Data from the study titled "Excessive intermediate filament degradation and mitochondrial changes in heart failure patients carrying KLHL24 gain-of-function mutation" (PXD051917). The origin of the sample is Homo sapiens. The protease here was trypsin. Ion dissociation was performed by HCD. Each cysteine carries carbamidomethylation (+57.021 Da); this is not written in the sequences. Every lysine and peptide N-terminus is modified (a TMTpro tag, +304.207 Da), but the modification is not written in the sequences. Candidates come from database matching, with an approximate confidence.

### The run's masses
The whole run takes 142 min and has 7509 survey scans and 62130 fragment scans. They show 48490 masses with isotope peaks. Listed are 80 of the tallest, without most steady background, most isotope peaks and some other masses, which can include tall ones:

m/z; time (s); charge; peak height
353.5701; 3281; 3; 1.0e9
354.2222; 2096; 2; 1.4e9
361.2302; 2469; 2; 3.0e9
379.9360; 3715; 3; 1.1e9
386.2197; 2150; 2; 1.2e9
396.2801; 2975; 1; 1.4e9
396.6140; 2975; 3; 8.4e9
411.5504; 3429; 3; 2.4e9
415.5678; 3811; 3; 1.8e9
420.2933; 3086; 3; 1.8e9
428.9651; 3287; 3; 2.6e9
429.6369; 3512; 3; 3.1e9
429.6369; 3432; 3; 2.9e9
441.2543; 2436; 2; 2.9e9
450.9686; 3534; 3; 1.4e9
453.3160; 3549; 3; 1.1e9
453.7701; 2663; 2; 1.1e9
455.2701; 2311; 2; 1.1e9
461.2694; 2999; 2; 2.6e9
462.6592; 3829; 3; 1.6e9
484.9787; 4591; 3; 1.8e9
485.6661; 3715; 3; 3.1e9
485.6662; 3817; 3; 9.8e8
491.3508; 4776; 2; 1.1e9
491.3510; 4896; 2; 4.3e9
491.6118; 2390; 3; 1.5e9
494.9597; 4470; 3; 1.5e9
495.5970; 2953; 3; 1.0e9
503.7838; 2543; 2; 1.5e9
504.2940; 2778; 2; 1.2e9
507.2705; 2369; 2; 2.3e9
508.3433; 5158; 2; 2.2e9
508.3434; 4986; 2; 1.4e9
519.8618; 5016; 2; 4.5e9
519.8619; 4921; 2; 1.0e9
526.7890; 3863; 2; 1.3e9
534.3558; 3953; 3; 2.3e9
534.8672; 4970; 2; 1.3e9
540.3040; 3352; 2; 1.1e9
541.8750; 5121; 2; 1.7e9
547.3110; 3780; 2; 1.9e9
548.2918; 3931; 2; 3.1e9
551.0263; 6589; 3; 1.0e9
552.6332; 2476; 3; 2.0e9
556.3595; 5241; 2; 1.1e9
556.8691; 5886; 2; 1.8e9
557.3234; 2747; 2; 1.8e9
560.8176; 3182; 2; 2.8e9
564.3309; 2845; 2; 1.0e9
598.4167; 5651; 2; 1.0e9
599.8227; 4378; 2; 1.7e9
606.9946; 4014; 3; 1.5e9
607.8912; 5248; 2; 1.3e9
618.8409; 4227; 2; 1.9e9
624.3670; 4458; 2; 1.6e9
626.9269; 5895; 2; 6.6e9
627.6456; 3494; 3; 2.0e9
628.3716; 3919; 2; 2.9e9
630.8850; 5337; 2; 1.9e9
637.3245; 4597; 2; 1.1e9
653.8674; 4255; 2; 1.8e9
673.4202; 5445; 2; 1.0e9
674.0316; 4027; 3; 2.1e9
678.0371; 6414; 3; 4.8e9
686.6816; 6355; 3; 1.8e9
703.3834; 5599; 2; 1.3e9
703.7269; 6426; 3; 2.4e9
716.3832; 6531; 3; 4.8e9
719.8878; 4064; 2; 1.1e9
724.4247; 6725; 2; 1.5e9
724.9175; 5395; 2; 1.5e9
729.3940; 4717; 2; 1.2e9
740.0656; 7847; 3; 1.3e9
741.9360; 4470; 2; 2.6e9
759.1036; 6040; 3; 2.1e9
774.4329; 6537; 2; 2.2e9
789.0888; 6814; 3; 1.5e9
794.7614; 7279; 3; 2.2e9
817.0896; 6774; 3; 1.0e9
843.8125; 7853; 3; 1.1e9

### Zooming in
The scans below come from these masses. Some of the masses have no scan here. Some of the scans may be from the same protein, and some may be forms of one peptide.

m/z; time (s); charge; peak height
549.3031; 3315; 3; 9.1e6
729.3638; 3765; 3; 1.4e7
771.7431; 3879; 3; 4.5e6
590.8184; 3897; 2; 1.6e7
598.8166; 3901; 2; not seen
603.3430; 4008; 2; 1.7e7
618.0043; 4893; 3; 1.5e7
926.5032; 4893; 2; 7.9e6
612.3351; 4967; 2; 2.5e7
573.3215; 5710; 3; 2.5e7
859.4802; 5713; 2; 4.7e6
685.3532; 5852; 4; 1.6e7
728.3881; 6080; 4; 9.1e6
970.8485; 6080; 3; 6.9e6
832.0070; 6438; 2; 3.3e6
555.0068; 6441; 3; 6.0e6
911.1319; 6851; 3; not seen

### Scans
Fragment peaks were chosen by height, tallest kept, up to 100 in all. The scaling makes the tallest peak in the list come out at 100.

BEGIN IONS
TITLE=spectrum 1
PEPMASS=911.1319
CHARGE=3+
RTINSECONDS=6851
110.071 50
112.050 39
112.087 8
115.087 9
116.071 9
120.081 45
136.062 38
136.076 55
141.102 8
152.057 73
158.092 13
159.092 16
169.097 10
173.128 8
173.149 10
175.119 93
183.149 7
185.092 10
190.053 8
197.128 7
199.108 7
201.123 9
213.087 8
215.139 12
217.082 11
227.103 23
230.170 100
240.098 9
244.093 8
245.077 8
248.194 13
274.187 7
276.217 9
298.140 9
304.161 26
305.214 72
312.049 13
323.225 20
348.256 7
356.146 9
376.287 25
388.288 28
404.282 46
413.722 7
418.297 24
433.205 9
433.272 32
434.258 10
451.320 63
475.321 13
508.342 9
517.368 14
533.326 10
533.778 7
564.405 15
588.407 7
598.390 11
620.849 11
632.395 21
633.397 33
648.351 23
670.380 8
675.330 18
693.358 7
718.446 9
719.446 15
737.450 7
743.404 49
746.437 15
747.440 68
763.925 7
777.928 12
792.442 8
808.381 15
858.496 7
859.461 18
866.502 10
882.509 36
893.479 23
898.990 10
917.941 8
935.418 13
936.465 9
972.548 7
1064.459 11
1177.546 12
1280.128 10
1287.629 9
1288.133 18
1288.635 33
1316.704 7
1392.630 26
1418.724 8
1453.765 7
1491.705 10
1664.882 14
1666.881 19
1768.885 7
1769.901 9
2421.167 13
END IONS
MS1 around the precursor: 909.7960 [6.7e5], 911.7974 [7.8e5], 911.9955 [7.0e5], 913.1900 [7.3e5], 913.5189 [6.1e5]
Rank 1: QMEDKVSQLEMELEEER [99%]
Assignments: 112.087 = imm. R-NH3, 158.092 = y(1)-NH3, 175.119 = y(1), 304.161 = y(2), 305.214 = cleaved tag, 433.205 = y(3), 433.272 = b(1), 620.849 = b(5)++, 670.380 = b(6)++, 675.330 = y(5), 693.358 = b(3), 777.928 = b(8)++, 808.381 = b(4), 898.990 = b(10)++, 935.418 = y(7), 1064.459 = y(8), 1177.546 = y(9), 1392.630 = y(11), 1491.705 = y(12)

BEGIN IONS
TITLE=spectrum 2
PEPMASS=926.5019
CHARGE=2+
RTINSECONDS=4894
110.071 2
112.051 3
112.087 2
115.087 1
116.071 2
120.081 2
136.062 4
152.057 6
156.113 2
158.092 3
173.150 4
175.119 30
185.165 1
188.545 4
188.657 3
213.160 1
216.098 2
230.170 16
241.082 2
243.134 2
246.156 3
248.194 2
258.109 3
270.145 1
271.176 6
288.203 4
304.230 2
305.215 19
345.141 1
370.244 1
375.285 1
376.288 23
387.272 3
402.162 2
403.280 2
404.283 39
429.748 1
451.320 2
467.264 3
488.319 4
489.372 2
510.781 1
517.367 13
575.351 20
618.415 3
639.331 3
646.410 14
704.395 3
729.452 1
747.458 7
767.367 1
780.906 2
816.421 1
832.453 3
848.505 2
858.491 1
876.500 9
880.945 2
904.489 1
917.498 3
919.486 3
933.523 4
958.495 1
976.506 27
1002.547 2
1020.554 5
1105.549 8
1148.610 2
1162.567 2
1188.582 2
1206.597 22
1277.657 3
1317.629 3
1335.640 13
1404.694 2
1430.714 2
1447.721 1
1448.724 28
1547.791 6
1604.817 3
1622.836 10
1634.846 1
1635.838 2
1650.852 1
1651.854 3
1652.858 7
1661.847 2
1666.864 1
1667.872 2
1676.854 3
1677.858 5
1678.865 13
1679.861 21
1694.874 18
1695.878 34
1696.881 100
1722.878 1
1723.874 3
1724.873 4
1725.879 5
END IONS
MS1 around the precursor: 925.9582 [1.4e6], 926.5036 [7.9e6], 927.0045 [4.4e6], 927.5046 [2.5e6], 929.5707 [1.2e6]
Rank 1: VLETEGSQESTVIR [99%]
Assignments: 112.087 = imm. R-NH3, 158.092 = y(1)-NH3, 175.119 = y(1), 185.165 = int. VI-CO, 213.160 = int. VI, 216.098 = int. SQ, 243.134 = int. LE, 258.109 = int. QE, 271.176 = y(2)-NH3, 288.203 = y(2), 305.215 = cleaved tag, 345.141 = int. SQE, 370.244 = y(3)-NH3, 376.288 = a(1), 387.272 = y(3), 402.162 = int. EGSQ, 404.283 = b(1), 488.319 = y(4), 489.372 = a(2), 517.367 = b(2), 575.351 = y(5), 618.415 = a(3), 646.410 = b(3), 704.395 = y(6), 729.452 = b(4)-H2O, 747.458 = b(4), 832.453 = y(7), 848.505 = a(5), 858.491 = b(5)-H2O, 876.500 = b(5), 917.498 = parent-H2O++, 919.486 = y(8), 933.523 = b(6), 958.495 = y(9)-H2O, 976.506 = y(9), 1002.547 = b(7)-H2O, 1020.554 = b(7), 1105.549 = y(10), 1148.610 = b(8), 1188.582 = y(11)-H2O, 1206.597 = y(11), 1277.657 = b(9), 1317.629 = y(12)-H2O, 1335.640 = y(12), 1430.714 = y(13)-H2O, 1447.721 = b(11)-H2O, 1448.724 = y(13)

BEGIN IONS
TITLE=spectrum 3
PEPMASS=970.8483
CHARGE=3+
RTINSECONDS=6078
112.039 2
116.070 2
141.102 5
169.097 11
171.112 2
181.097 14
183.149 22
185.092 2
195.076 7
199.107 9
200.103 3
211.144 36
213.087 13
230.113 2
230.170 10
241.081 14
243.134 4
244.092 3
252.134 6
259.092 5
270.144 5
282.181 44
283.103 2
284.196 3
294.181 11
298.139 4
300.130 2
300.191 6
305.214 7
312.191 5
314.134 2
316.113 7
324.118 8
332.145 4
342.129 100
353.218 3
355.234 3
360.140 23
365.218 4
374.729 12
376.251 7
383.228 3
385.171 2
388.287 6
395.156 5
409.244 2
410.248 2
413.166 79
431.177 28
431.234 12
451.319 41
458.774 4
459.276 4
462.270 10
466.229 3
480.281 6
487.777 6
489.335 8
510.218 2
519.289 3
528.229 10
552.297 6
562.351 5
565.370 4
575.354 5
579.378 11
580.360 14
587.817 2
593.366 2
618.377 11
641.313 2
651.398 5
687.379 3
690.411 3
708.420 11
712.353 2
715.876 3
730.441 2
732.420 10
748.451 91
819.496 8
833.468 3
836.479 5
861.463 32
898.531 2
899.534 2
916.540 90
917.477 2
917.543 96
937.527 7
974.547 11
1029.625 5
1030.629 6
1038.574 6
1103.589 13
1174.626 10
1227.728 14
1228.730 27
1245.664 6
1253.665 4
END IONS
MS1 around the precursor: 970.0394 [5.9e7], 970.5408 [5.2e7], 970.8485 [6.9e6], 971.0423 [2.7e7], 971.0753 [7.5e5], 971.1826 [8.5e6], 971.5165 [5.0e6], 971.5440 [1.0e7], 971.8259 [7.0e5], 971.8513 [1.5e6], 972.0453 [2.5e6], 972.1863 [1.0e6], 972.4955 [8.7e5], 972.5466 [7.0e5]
Rank 1: ALENELEAAQGNLSQTTQEQK [99%]
Assignments: 305.214 = cleaved tag, 376.251 = b(1), 451.319 = y(1), 489.335 = b(2), 562.351 = y(2)-NH3, 579.378 = y(2), 618.377 = b(3), 690.411 = y(3)-H2O, 708.420 = y(3), 732.420 = b(4), 833.468 = a(5), 836.479 = y(4), 861.463 = b(5), 937.527 = y(5), 974.547 = b(6), 1038.574 = y(6), 1103.589 = b(7), 1174.626 = b(8), 1245.664 = b(9), 1253.665 = y(8)

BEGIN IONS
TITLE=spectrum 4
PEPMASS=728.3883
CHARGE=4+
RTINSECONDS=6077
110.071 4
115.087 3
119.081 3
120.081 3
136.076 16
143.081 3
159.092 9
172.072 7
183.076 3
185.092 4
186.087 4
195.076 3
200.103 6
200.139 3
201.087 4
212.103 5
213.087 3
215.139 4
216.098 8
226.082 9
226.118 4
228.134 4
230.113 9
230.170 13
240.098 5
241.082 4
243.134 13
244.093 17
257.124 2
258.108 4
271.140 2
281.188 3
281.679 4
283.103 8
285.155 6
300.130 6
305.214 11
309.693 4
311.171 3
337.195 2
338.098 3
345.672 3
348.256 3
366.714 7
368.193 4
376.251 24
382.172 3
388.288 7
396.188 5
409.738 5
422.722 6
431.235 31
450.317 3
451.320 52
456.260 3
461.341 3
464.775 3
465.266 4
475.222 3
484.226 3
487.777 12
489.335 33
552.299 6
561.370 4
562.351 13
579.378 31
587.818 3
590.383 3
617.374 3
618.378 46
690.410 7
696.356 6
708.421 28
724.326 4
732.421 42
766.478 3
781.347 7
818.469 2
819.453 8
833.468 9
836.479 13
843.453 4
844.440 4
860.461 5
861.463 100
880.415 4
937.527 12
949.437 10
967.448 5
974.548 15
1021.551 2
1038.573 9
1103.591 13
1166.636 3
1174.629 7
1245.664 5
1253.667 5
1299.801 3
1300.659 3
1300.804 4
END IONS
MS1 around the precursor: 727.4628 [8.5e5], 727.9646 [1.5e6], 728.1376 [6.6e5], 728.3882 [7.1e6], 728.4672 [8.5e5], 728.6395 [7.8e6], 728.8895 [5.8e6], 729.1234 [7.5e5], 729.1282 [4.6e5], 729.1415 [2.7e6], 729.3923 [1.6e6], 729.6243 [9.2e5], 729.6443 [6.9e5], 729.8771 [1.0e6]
Same neutral mass as scan 3, at another charge and at about the same time. The peaks in common include scan 3's b(9), y(1), y(2), y(3), y(4), y(5), y(6) and y(8).
Rank 1: ALENELEAAQGNLSQTTQEQK [99%]
Assignments: 115.087 = int. AA-CO, 143.081 = int. AA, 172.072 = int. GN, 183.076 = int. EA-H2O, 186.087 = int. QG, 200.103 = int. AQ, 200.139 = int. NL-CO, 201.087 = int. EA, 212.103 = int. QT-H2O, 215.139 = int. LE-CO, 216.098 = int. SQ, 226.082 = int. EN-H2O, 228.134 = int. NL, 230.113 = int. QT, 240.098 = int. QE-H2O, 243.134 = int. LE, 244.093 = int. EN, 257.124 = int. AQG, 258.108 = int. QE, 271.140 = int. AAQ, 281.679 = y(2)-NH3++, 285.155 = int. GNL, 300.130 = int. QGN, 305.214 = cleaved tag, 348.256 = a(1), 376.251 = b(1), 409.738 = y(4)-H2O++, 451.320 = y(1), 461.341 = a(2), 489.335 = b(2), 561.370 = y(2)-H2O, 562.351 = y(2)-NH3, 579.378 = y(2), 590.383 = a(3), 618.378 = b(3), 690.410 = y(3)-H2O, 708.421 = y(3), 732.421 = b(4), 818.469 = y(4)-H2O, 819.453 = y(4)-NH3, 833.468 = a(5), 836.479 = y(4), 843.453 = b(5)-H2O, 844.440 = b(5)-NH3, 861.463 = b(5), 937.527 = y(5), 974.548 = b(6), 1021.551 = y(6)-NH3, 1038.573 = y(6), 1103.591 = b(7), 1166.636 = y(7), 1174.629 = b(8), 1245.664 = b(9), 1253.667 = y(8)

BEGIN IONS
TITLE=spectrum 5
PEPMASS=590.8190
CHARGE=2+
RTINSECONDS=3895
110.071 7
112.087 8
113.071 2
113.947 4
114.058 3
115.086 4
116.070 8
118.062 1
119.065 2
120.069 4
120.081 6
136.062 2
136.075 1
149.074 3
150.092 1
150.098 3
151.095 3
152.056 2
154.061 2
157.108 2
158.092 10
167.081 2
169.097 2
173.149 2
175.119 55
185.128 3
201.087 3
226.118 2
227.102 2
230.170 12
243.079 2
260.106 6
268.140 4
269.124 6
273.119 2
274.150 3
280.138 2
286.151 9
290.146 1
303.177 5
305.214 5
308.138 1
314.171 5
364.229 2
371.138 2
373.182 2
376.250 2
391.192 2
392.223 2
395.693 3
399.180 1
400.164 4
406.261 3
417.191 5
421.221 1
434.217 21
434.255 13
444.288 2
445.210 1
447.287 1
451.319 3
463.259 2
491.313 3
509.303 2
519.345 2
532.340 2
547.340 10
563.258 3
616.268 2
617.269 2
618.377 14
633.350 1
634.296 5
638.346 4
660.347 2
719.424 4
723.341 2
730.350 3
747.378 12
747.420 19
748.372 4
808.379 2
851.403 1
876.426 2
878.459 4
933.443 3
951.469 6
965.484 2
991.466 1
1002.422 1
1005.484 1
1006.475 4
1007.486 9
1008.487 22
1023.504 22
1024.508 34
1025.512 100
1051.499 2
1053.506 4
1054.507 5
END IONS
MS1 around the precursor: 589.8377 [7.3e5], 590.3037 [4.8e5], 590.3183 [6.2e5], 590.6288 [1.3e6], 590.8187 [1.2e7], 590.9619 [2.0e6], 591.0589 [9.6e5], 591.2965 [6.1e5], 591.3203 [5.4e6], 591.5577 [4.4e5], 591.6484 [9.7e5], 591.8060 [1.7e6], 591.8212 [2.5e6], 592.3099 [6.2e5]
Rank 1: ELAEMQR [99%]
Assignments: 112.087 = imm. R-NH3, 157.108 = y(1)-H2O, 158.092 = y(1)-NH3, 175.119 = y(1), 286.151 = y(2)-NH3, 303.177 = y(2), 305.214 = cleaved tag, 314.171 = int. LAE, 406.261 = a(1), 417.191 = y(3)-NH3, 434.217 = y(3), 434.255 = b(1), 445.210 = int. LAEM, 519.345 = a(2), 547.340 = b(2), 563.258 = y(4), 617.269 = y(5)-NH3, 618.377 = b(3), 634.296 = y(5), 719.424 = a(4), 730.350 = y(6)-NH3, 747.378 = y(6), 747.420 = b(4), 878.459 = b(5)

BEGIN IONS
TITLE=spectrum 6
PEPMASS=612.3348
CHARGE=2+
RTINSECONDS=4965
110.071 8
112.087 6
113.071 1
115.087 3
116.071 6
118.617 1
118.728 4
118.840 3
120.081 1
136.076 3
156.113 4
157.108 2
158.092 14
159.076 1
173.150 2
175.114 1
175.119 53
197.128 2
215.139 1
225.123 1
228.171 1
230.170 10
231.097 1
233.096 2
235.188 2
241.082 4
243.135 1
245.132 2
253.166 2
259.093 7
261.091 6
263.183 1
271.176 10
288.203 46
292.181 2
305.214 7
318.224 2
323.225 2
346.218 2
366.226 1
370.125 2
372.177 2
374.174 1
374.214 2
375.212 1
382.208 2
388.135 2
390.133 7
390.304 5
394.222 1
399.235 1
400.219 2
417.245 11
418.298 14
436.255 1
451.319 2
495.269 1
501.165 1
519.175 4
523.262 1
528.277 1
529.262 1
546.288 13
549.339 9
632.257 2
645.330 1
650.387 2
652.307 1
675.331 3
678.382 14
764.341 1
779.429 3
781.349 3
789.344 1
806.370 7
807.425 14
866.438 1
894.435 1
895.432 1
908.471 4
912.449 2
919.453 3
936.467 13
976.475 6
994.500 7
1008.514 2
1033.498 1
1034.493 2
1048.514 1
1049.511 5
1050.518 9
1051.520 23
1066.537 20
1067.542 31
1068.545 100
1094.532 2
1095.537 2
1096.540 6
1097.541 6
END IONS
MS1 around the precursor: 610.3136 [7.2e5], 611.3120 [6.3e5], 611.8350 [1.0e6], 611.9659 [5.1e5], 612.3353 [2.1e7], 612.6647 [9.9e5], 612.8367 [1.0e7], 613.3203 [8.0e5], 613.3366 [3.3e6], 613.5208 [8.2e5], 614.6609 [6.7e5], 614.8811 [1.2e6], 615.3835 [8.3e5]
Rank 1: LMEEELR [99%]
Assignments: 112.087 = imm. R-NH3, 157.108 = y(1)-H2O, 158.092 = y(1)-NH3, 175.119 = y(1), 271.176 = y(2)-NH3, 288.203 = y(2), 305.214 = cleaved tag, 370.125 = int. EEE-H2O, 372.177 = int. EEL, 388.135 = int. EEE, 390.133 = int. MEE, 390.304 = a(1), 399.235 = y(3)-H2O, 400.219 = y(3)-NH3, 417.245 = y(3), 418.298 = b(1), 519.175 = int. MEEE, 528.277 = y(4)-H2O, 529.262 = y(4)-NH3, 546.288 = y(4), 549.339 = b(2), 650.387 = a(3), 675.331 = y(5), 678.382 = b(3), 779.429 = a(4), 789.344 = y(6)-NH3, 806.370 = y(6), 807.425 = b(4), 908.471 = a(5), 936.467 = b(5)

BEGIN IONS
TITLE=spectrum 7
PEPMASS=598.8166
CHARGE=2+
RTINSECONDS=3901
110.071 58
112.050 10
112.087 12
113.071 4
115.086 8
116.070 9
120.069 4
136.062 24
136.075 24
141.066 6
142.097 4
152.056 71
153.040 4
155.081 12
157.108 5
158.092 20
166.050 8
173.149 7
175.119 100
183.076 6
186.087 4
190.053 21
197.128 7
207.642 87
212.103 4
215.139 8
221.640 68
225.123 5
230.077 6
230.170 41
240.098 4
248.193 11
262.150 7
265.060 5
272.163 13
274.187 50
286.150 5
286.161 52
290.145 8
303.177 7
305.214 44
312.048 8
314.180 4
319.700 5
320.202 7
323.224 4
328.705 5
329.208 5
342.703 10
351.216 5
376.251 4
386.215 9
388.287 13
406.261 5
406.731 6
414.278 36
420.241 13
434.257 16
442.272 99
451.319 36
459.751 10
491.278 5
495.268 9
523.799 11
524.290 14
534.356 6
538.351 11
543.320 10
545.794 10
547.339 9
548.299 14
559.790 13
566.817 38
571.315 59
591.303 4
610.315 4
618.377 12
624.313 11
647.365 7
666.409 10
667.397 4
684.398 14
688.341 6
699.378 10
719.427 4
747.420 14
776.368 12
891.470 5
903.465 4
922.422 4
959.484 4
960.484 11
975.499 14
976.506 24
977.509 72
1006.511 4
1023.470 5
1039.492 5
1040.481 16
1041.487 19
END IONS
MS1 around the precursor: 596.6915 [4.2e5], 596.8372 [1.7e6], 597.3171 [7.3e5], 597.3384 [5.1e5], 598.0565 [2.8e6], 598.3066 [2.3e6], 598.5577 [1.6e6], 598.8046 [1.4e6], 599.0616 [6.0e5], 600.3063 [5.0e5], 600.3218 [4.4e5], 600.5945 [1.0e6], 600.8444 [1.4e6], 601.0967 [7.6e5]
Against scan 5, this peptide measures about 16.00 Da heavier. Recurring here: that scan's b(1), b(2), b(3), b(4), y(1) and y(2).
Rank 1: ELAEM(ox)QR [90%]
Assignments: 112.087 = imm. R-NH3, 157.108 = y(1)-H2O, 158.092 = y(1)-NH3, 175.119 = y(1), 286.150 = y(2)-NH3, 303.177 = y(2), 305.214 = cleaved tag, 386.215 = y(3)-CH4SO, 406.261 = a(1), 434.257 = b(1), 547.339 = b(2), 566.817 = parent-CH4SO++, 618.377 = b(3), 699.378 = y(6)-CH4SO, 719.427 = a(4), 747.420 = b(4)

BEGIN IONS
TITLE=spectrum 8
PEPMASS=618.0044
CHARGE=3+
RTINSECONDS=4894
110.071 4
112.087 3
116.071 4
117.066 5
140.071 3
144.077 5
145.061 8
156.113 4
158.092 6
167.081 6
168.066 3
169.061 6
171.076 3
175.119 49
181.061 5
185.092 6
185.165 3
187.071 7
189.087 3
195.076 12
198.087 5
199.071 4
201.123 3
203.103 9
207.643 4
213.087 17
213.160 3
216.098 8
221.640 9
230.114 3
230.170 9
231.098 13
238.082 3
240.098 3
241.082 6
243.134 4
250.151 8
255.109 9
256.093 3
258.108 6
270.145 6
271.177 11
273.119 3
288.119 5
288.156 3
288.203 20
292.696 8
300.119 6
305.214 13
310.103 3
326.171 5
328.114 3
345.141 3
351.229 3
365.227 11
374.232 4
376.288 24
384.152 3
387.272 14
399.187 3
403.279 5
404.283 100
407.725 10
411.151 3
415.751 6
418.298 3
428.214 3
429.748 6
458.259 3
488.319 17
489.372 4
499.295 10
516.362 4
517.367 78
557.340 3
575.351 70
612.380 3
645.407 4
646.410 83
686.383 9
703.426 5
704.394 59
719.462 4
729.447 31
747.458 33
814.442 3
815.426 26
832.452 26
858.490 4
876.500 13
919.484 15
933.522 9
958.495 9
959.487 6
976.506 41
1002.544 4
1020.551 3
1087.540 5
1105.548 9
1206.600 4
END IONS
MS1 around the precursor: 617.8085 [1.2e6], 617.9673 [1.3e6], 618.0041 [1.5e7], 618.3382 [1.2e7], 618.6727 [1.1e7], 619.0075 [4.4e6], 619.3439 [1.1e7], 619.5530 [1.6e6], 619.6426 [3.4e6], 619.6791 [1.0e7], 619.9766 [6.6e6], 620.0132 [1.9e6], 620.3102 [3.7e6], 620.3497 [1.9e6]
The same neutral mass as scan 2, in a different charge state and at about the same time. Recurring here: scan 2's y(4), y(5), y(6), y(7), y(8), y(9), y(10) and y(11).
Rank 1: VLETEGSQESTVIR [99%]
Assignments: 112.087 = imm. R-NH3, 117.066 = int. GS-CO, 145.061 = int. GS, 158.092 = y(1)-NH3, 169.061 = int. EG-H2O, 171.076 = int. ST-H2O, 175.119 = y(1), 185.165 = int. VI-CO, 187.071 = int. EG, 189.087 = int. ST, 198.087 = int. SQ-H2O, 201.123 = int. TV, 203.103 = int. ET-CO, 213.087 = int. ET-H2O, 213.160 = int. VI, 216.098 = int. SQ, 230.114 = int. QE-CO, 231.098 = int. ET, 240.098 = int. QE-H2O, 243.134 = int. LE, 255.109 = int. GSQ-H2O, 258.108 = int. QE, 270.145 = int. STV-H2O, 271.177 = y(2)-NH3, 273.119 = int. GSQ, 288.119 = int. TEG, 288.156 = int. STV, 288.203 = y(2), 305.214 = cleaved tag, 345.141 = int. SQE, 376.288 = a(1), 387.272 = y(3), 404.283 = b(1), 407.725 = y(7)-H2O++, 488.319 = y(4), 489.372 = a(2), 517.367 = b(2), 557.340 = y(5)-H2O, 575.351 = y(5), 646.410 = b(3), 686.383 = y(6)-H2O, 704.394 = y(6), 719.462 = a(4), 729.447 = b(4)-H2O, 747.458 = b(4), 814.442 = y(7)-H2O, 815.426 = y(7)-NH3, 832.452 = y(7), 858.490 = b(5)-H2O, 876.500 = b(5), 919.484 = y(8), 933.522 = b(6), 958.495 = y(9)-H2O, 959.487 = y(9)-NH3, 976.506 = y(9), 1002.544 = b(7)-H2O, 1020.551 = b(7), 1087.540 = y(10)-H2O, 1105.548 = y(10), 1206.600 = y(11)

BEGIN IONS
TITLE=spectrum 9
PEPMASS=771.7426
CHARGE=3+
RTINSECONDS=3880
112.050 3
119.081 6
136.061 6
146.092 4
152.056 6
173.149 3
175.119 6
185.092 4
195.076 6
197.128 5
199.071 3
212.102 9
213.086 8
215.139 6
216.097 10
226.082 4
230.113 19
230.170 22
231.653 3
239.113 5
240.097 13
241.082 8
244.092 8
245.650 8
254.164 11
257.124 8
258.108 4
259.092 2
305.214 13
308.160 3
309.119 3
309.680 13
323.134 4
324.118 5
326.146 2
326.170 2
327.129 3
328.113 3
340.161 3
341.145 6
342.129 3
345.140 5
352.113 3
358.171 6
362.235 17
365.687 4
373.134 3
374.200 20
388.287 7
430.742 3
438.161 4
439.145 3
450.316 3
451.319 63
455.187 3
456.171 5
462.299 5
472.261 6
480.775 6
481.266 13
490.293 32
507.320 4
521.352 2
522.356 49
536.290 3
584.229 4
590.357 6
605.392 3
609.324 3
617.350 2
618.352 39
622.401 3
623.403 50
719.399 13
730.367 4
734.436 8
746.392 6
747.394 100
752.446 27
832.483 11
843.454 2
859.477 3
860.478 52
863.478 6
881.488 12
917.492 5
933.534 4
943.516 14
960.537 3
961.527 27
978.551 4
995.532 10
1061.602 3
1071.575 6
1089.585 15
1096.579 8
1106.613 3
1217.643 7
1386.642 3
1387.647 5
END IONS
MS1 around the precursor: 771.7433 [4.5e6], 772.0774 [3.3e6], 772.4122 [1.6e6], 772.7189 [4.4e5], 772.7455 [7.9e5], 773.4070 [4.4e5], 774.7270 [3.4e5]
Rank 1: GQQELTQQTNEETAK [99%]
Assignments: 197.128 = int. LT-H2O, 212.102 = int. TQ-H2O, 215.139 = int. LT, 216.097 = int. TN, 226.082 = int. NE-H2O, 230.113 = int. TQ, 240.097 = int. QE-H2O, 241.082 = int. EE-H2O, 244.092 = int. NE, 257.124 = int. QQ, 258.108 = int. QE, 259.092 = int. EE, 305.214 = cleaved tag, 327.129 = int. TNE-H2O, 340.161 = int. TQQ-H2O, 345.140 = int. TNE, 358.171 = int. TQQ, 362.235 = b(1), 373.134 = int. NEE, 451.319 = y(1), 462.299 = a(2), 490.293 = b(2), 522.356 = y(2), 590.357 = a(3), 605.392 = y(3)-H2O, 618.352 = b(3), 623.403 = y(3), 719.399 = a(4), 730.367 = b(4)-NH3, 734.436 = y(4)-H2O, 747.394 = b(4), 752.446 = y(4), 832.483 = a(5), 843.454 = b(5)-NH3, 860.478 = b(5), 863.478 = y(5)-H2O, 881.488 = y(5), 933.534 = a(6), 943.516 = b(6)-H2O, 961.527 = b(6), 995.532 = y(6), 1071.575 = b(7)-H2O, 1089.585 = b(7), 1096.579 = y(7), 1217.643 = b(8)

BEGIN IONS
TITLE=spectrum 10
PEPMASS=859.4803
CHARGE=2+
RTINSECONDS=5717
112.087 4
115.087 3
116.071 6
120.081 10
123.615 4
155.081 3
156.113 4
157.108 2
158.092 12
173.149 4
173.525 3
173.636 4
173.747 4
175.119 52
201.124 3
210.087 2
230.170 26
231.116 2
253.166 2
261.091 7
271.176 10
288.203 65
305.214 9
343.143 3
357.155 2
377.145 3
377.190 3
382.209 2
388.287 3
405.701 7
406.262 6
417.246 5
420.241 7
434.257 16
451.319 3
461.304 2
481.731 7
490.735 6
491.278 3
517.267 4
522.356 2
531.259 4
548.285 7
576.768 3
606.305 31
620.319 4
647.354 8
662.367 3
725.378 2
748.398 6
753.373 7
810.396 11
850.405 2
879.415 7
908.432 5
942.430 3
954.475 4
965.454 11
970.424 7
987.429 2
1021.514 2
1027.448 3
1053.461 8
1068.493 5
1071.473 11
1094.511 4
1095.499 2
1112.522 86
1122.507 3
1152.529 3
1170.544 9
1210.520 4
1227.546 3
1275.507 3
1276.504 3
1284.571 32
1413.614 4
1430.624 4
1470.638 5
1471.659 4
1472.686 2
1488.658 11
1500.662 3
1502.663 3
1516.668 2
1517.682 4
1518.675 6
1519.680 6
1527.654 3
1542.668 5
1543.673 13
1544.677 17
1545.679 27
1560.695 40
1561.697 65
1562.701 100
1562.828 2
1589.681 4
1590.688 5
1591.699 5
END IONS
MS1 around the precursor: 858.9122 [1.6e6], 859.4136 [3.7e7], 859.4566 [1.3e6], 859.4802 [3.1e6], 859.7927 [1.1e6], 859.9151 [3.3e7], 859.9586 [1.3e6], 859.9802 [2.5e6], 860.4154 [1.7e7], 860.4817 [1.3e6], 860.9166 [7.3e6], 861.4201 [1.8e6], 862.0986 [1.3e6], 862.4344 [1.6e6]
Rank 1: DLEYELEAK [55%]; alternatively something else [45%]
Assignments: 305.214 = cleaved tag, 420.241 = b(1), 451.319 = y(1), 522.356 = y(2), 662.367 = b(3), 954.475 = b(5)

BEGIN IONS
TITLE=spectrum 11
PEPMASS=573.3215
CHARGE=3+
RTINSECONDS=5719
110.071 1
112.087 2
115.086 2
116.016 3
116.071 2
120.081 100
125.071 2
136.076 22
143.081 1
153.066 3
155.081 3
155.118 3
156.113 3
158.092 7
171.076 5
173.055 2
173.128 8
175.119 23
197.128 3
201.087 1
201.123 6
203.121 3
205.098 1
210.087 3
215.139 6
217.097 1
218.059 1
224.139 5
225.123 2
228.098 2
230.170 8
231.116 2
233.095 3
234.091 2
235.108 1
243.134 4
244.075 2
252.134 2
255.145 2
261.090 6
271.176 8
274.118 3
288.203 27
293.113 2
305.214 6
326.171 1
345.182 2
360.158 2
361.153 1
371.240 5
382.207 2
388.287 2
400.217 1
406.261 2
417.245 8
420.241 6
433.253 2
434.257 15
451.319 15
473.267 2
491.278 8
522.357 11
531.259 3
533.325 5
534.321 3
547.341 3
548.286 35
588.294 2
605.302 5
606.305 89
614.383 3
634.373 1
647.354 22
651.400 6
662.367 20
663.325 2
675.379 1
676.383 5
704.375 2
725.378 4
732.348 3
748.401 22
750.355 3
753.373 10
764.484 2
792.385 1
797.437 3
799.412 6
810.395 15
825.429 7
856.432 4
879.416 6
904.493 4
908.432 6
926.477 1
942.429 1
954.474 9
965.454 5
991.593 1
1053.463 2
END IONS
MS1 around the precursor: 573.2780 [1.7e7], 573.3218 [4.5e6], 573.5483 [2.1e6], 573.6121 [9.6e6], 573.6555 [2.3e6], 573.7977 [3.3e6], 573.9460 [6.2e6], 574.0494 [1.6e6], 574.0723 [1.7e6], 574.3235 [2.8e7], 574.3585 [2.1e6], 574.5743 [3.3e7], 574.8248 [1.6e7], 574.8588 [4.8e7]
Rank 1: DLEYELEAK [90%]
Assignments: 136.076 = imm. Y, 305.214 = cleaved tag, 420.241 = b(1), 451.319 = y(1), 522.357 = y(2), 533.325 = b(2), 634.373 = a(3), 651.400 = y(3), 662.367 = b(3), 764.484 = y(4), 797.437 = a(4), 825.429 = b(4), 926.477 = a(5), 954.474 = b(5)

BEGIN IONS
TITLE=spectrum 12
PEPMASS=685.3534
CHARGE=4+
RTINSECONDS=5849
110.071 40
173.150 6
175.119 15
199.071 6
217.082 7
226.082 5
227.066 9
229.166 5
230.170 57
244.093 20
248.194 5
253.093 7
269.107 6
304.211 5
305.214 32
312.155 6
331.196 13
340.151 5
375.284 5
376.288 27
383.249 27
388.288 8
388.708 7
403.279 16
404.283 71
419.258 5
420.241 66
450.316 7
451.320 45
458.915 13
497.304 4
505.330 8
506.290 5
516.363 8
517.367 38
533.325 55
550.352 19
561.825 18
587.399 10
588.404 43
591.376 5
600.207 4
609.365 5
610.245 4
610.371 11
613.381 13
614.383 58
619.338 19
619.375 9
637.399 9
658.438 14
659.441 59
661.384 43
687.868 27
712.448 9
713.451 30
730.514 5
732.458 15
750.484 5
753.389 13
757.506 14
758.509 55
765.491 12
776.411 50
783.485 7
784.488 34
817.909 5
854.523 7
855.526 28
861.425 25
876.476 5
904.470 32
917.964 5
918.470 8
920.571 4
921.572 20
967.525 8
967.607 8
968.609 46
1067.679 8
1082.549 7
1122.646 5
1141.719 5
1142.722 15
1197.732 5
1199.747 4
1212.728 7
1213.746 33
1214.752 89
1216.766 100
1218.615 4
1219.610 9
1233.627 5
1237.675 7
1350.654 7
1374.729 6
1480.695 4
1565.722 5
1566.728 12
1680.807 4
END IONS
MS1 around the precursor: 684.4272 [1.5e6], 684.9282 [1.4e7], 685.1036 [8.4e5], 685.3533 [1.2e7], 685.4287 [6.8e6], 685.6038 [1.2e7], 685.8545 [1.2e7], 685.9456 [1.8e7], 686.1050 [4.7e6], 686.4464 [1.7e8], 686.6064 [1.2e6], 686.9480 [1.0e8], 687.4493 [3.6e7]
Rank 1: DLQDQLSEMHDELDSAKR [99%]
Assignments: 110.071 = imm. H, 175.119 = y(1), 304.211 = y(2)++, 305.214 = cleaved tag, 383.249 = y(4)++, 420.241 = b(1), 458.915 = y(9)+++, 497.304 = y(6)++, 505.330 = a(2), 533.325 = b(2), 561.825 = y(7)++, 591.376 = int. SAK, 619.338 = y(8)++, 661.384 = b(3), 687.868 = y(9)++, 753.389 = y(10)++, 765.491 = y(4), 776.411 = b(4), 817.909 = y(11)++, 861.425 = y(12)++, 876.476 = a(5), 904.470 = b(5), 917.964 = y(13)++, 918.470 = y(13)++ isotope, 1122.646 = y(7), 1233.627 = b(8), 1237.675 = y(8), 1374.729 = y(9)

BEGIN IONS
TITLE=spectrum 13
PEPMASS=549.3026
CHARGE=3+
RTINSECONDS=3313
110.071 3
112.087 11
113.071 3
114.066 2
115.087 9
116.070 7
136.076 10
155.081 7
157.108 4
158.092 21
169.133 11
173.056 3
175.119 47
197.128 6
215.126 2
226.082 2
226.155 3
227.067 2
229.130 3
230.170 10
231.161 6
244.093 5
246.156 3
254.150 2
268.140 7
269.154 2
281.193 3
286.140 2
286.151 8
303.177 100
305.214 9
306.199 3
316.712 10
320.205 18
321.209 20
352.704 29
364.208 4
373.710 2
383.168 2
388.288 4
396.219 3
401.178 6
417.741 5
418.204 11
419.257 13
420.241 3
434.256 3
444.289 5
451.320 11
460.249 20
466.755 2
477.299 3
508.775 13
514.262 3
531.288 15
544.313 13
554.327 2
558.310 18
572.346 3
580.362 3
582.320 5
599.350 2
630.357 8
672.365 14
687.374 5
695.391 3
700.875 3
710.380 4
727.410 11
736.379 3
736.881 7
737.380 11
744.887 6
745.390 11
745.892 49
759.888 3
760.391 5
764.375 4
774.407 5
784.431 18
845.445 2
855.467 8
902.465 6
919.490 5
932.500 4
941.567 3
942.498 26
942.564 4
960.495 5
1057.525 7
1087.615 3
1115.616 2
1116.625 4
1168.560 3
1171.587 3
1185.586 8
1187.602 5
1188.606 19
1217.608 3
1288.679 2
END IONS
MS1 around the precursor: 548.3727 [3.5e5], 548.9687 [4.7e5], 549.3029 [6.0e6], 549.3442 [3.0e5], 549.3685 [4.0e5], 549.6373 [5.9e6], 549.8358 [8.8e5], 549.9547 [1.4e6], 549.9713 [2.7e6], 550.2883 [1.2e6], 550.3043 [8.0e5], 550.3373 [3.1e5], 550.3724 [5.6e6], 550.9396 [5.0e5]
Rank 1: RQDSAGPVLDGAR [99%]
Assignments: 112.087 = imm. R-NH3, 155.081 = int. GP, 157.108 = y(1)-H2O, 158.092 = y(1)-NH3, 169.133 = int. PV-CO, 173.056 = int. DG, 175.119 = y(1), 197.128 = int. PV, 229.130 = y(2)-NH3, 231.161 = b(1)++, 244.093 = int. QD, 246.156 = y(2), 254.150 = int. GPV, 286.140 = int. LDG, 286.151 = y(3)-NH3, 303.177 = y(3), 305.214 = cleaved tag, 352.704 = b(3)++, 364.208 = y(7)++, 396.219 = b(4)++, 401.178 = y(4)-NH3, 418.204 = y(4), 460.249 = b(6)++, 508.775 = b(7)++, 514.262 = y(5)-NH3, 531.288 = y(5), 558.310 = b(8)++, 572.346 = b(2)-NH3, 630.357 = y(6), 672.365 = b(10)++, 687.374 = b(3)-NH3, 700.875 = b(11)++, 710.380 = y(7)-NH3, 727.410 = y(7), 774.407 = b(4)-NH3, 784.431 = y(8), 845.445 = b(5)-NH3, 855.467 = y(9), 902.465 = b(6)-NH3, 919.490 = b(6), 942.498 = y(10), 1057.525 = y(11), 1087.615 = a(8), 1115.616 = b(8), 1168.560 = y(12)-NH3, 1185.586 = y(12)

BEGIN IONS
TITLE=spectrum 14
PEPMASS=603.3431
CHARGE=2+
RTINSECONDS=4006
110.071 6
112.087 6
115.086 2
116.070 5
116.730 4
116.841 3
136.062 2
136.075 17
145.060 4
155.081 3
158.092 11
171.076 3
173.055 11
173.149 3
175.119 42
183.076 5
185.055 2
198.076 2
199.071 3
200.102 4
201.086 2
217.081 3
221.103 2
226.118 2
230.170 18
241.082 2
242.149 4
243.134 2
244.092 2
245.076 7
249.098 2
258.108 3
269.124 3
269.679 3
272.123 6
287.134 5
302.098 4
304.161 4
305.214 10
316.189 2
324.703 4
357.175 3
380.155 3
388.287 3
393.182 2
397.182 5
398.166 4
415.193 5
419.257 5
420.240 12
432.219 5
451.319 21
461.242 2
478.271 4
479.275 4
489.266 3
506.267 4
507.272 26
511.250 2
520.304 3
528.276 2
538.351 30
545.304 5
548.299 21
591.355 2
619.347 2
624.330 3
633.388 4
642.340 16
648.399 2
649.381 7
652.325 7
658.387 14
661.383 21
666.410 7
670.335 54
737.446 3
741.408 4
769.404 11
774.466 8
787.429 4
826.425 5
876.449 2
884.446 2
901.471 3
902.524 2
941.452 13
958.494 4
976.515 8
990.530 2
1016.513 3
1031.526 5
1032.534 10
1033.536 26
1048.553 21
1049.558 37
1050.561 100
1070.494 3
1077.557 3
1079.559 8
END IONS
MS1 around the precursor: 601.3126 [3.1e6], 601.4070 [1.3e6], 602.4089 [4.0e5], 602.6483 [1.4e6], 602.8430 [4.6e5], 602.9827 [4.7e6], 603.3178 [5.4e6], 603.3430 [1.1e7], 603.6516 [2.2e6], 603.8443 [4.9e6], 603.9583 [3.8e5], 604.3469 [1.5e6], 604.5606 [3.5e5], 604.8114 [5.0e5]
Rank 1: NELLQER [99%]
Assignments: 112.087 = imm. R-NH3, 158.092 = y(1)-NH3, 175.119 = y(1), 287.134 = y(2)-NH3, 304.161 = y(2), 305.214 = cleaved tag, 415.193 = y(3)-NH3, 419.257 = b(1), 432.219 = y(3), 520.304 = a(2), 528.276 = y(4)-NH3, 545.304 = y(4), 548.299 = b(2), 633.388 = a(3), 658.387 = y(5), 661.383 = b(3), 774.466 = b(4), 787.429 = y(6), 902.524 = b(5)

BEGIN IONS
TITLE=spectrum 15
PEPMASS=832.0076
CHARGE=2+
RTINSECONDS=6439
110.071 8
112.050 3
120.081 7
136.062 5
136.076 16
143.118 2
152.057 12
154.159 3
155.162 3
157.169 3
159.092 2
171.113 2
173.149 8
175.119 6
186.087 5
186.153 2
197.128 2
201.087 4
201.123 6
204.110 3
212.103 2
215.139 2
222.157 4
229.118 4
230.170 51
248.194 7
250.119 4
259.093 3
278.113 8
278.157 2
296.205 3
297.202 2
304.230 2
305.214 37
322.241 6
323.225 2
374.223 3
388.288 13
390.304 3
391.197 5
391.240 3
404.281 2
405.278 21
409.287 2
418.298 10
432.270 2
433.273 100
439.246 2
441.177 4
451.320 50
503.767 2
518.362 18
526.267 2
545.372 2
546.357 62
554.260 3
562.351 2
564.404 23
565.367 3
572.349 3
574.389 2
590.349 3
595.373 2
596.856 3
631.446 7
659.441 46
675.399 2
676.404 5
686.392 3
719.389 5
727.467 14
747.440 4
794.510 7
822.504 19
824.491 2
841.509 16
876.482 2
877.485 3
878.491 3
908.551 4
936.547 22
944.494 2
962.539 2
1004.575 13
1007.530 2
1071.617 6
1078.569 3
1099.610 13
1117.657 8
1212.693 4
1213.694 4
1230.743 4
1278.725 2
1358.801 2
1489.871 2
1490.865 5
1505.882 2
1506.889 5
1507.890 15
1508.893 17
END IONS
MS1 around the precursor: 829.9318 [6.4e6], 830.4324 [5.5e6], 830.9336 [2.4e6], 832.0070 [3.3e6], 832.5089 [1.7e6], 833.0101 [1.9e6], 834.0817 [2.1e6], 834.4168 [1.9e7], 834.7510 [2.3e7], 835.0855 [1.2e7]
Rank 1: QILYNYLK [99%]
Assignments: 136.076 = imm. Y, 250.119 = int. YN-CO, 278.113 = int. YN, 305.214 = cleaved tag, 391.197 = int. LYN, 405.278 = a(1), 433.273 = b(1), 441.177 = int. YNY, 451.320 = y(1), 518.362 = a(2), 546.357 = b(2), 554.260 = int. LYNY, 564.404 = y(2), 631.446 = a(3), 659.441 = b(3), 727.467 = y(3), 794.510 = a(4), 822.504 = b(4), 824.491 = y(4)-NH3, 841.509 = y(4), 908.551 = a(5), 936.547 = b(5), 1004.575 = y(5), 1071.617 = a(6), 1099.610 = b(6), 1117.657 = y(6), 1212.693 = b(7), 1213.694 = b(7) isotope, 1230.743 = y(7)

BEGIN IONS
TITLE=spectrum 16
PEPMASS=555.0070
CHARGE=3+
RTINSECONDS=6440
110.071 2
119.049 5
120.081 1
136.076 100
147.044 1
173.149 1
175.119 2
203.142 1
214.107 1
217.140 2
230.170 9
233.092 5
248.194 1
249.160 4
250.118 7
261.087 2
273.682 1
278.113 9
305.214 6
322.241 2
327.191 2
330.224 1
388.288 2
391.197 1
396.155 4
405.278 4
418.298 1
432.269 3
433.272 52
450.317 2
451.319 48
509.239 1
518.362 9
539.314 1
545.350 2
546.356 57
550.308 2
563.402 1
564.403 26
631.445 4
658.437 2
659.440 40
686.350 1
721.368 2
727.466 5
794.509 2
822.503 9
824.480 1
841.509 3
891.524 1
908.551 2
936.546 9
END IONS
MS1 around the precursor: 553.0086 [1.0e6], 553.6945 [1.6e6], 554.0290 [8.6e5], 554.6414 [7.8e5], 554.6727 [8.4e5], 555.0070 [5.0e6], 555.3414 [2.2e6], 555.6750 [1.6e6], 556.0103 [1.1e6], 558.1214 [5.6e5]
Same neutral mass as scan 15, at another charge and at about the same time. Shared peaks include scan 15's b(2), b(3), b(4), b(5), y(1), y(2), y(3) and y(4).
Rank 1: QILYNYLK [99%]
Assignments: 136.076 = imm. Y, 250.118 = int. YN-CO, 278.113 = int. YN, 305.214 = cleaved tag, 391.197 = int. LYN, 405.278 = a(1), 433.272 = b(1), 451.319 = y(1), 518.362 = a(2), 546.356 = b(2), 564.403 = y(2), 631.445 = a(3), 659.440 = b(3), 727.466 = y(3), 794.509 = a(4), 822.503 = b(4), 824.480 = y(4)-NH3, 841.509 = y(4), 908.551 = a(5), 936.546 = b(5)

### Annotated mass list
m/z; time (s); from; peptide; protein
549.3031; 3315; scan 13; RQDSAGPVLDGAR; CGNL1
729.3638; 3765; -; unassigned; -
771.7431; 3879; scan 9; GQQELTQQTNEETAK; CGNL1
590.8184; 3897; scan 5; ELAEMQR; CGNL1
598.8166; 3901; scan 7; ELAEM(ox)QR; CGNL1
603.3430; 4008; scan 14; NELLQER; CGNL1
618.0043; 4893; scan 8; VLETEGSQESTVIR; CGNL1
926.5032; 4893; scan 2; VLETEGSQESTVIR; CGNL1
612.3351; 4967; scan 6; LMEEELR; CGNL1
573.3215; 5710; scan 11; DLEYELEAK; CGNL1
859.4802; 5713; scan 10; DLEYELEAK (uncertain); CGNL1, if the peptide is right
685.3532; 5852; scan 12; DLQDQLSEMHDELDSAKR; CGNL1
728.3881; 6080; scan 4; ALENELEAAQGNLSQTTQEQK; CGNL1
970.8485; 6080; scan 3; ALENELEAAQGNLSQTTQEQK; CGNL1
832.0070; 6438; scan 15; QILYNYLK; CGNL1
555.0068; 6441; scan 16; QILYNYLK; CGNL1
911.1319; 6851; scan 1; QMEDKVSQLEMELEEER; CGNL1

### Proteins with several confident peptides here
- Scans 1, 2, 3, 4, 5, 6, 7, 8, 9, 11, 12, 13, 14, 15 and 16: 11 peptides of Cingulin-like protein 1 (CGNL1, Q0VF96). These scans cover residues 280-292, 470-483, 542-564, 702-719, 896-916, 985-991, 1016-1022, 1044-1052, 1065-1081 and 1103-1109 of its 1302 residues. Scan 10 may belong here too.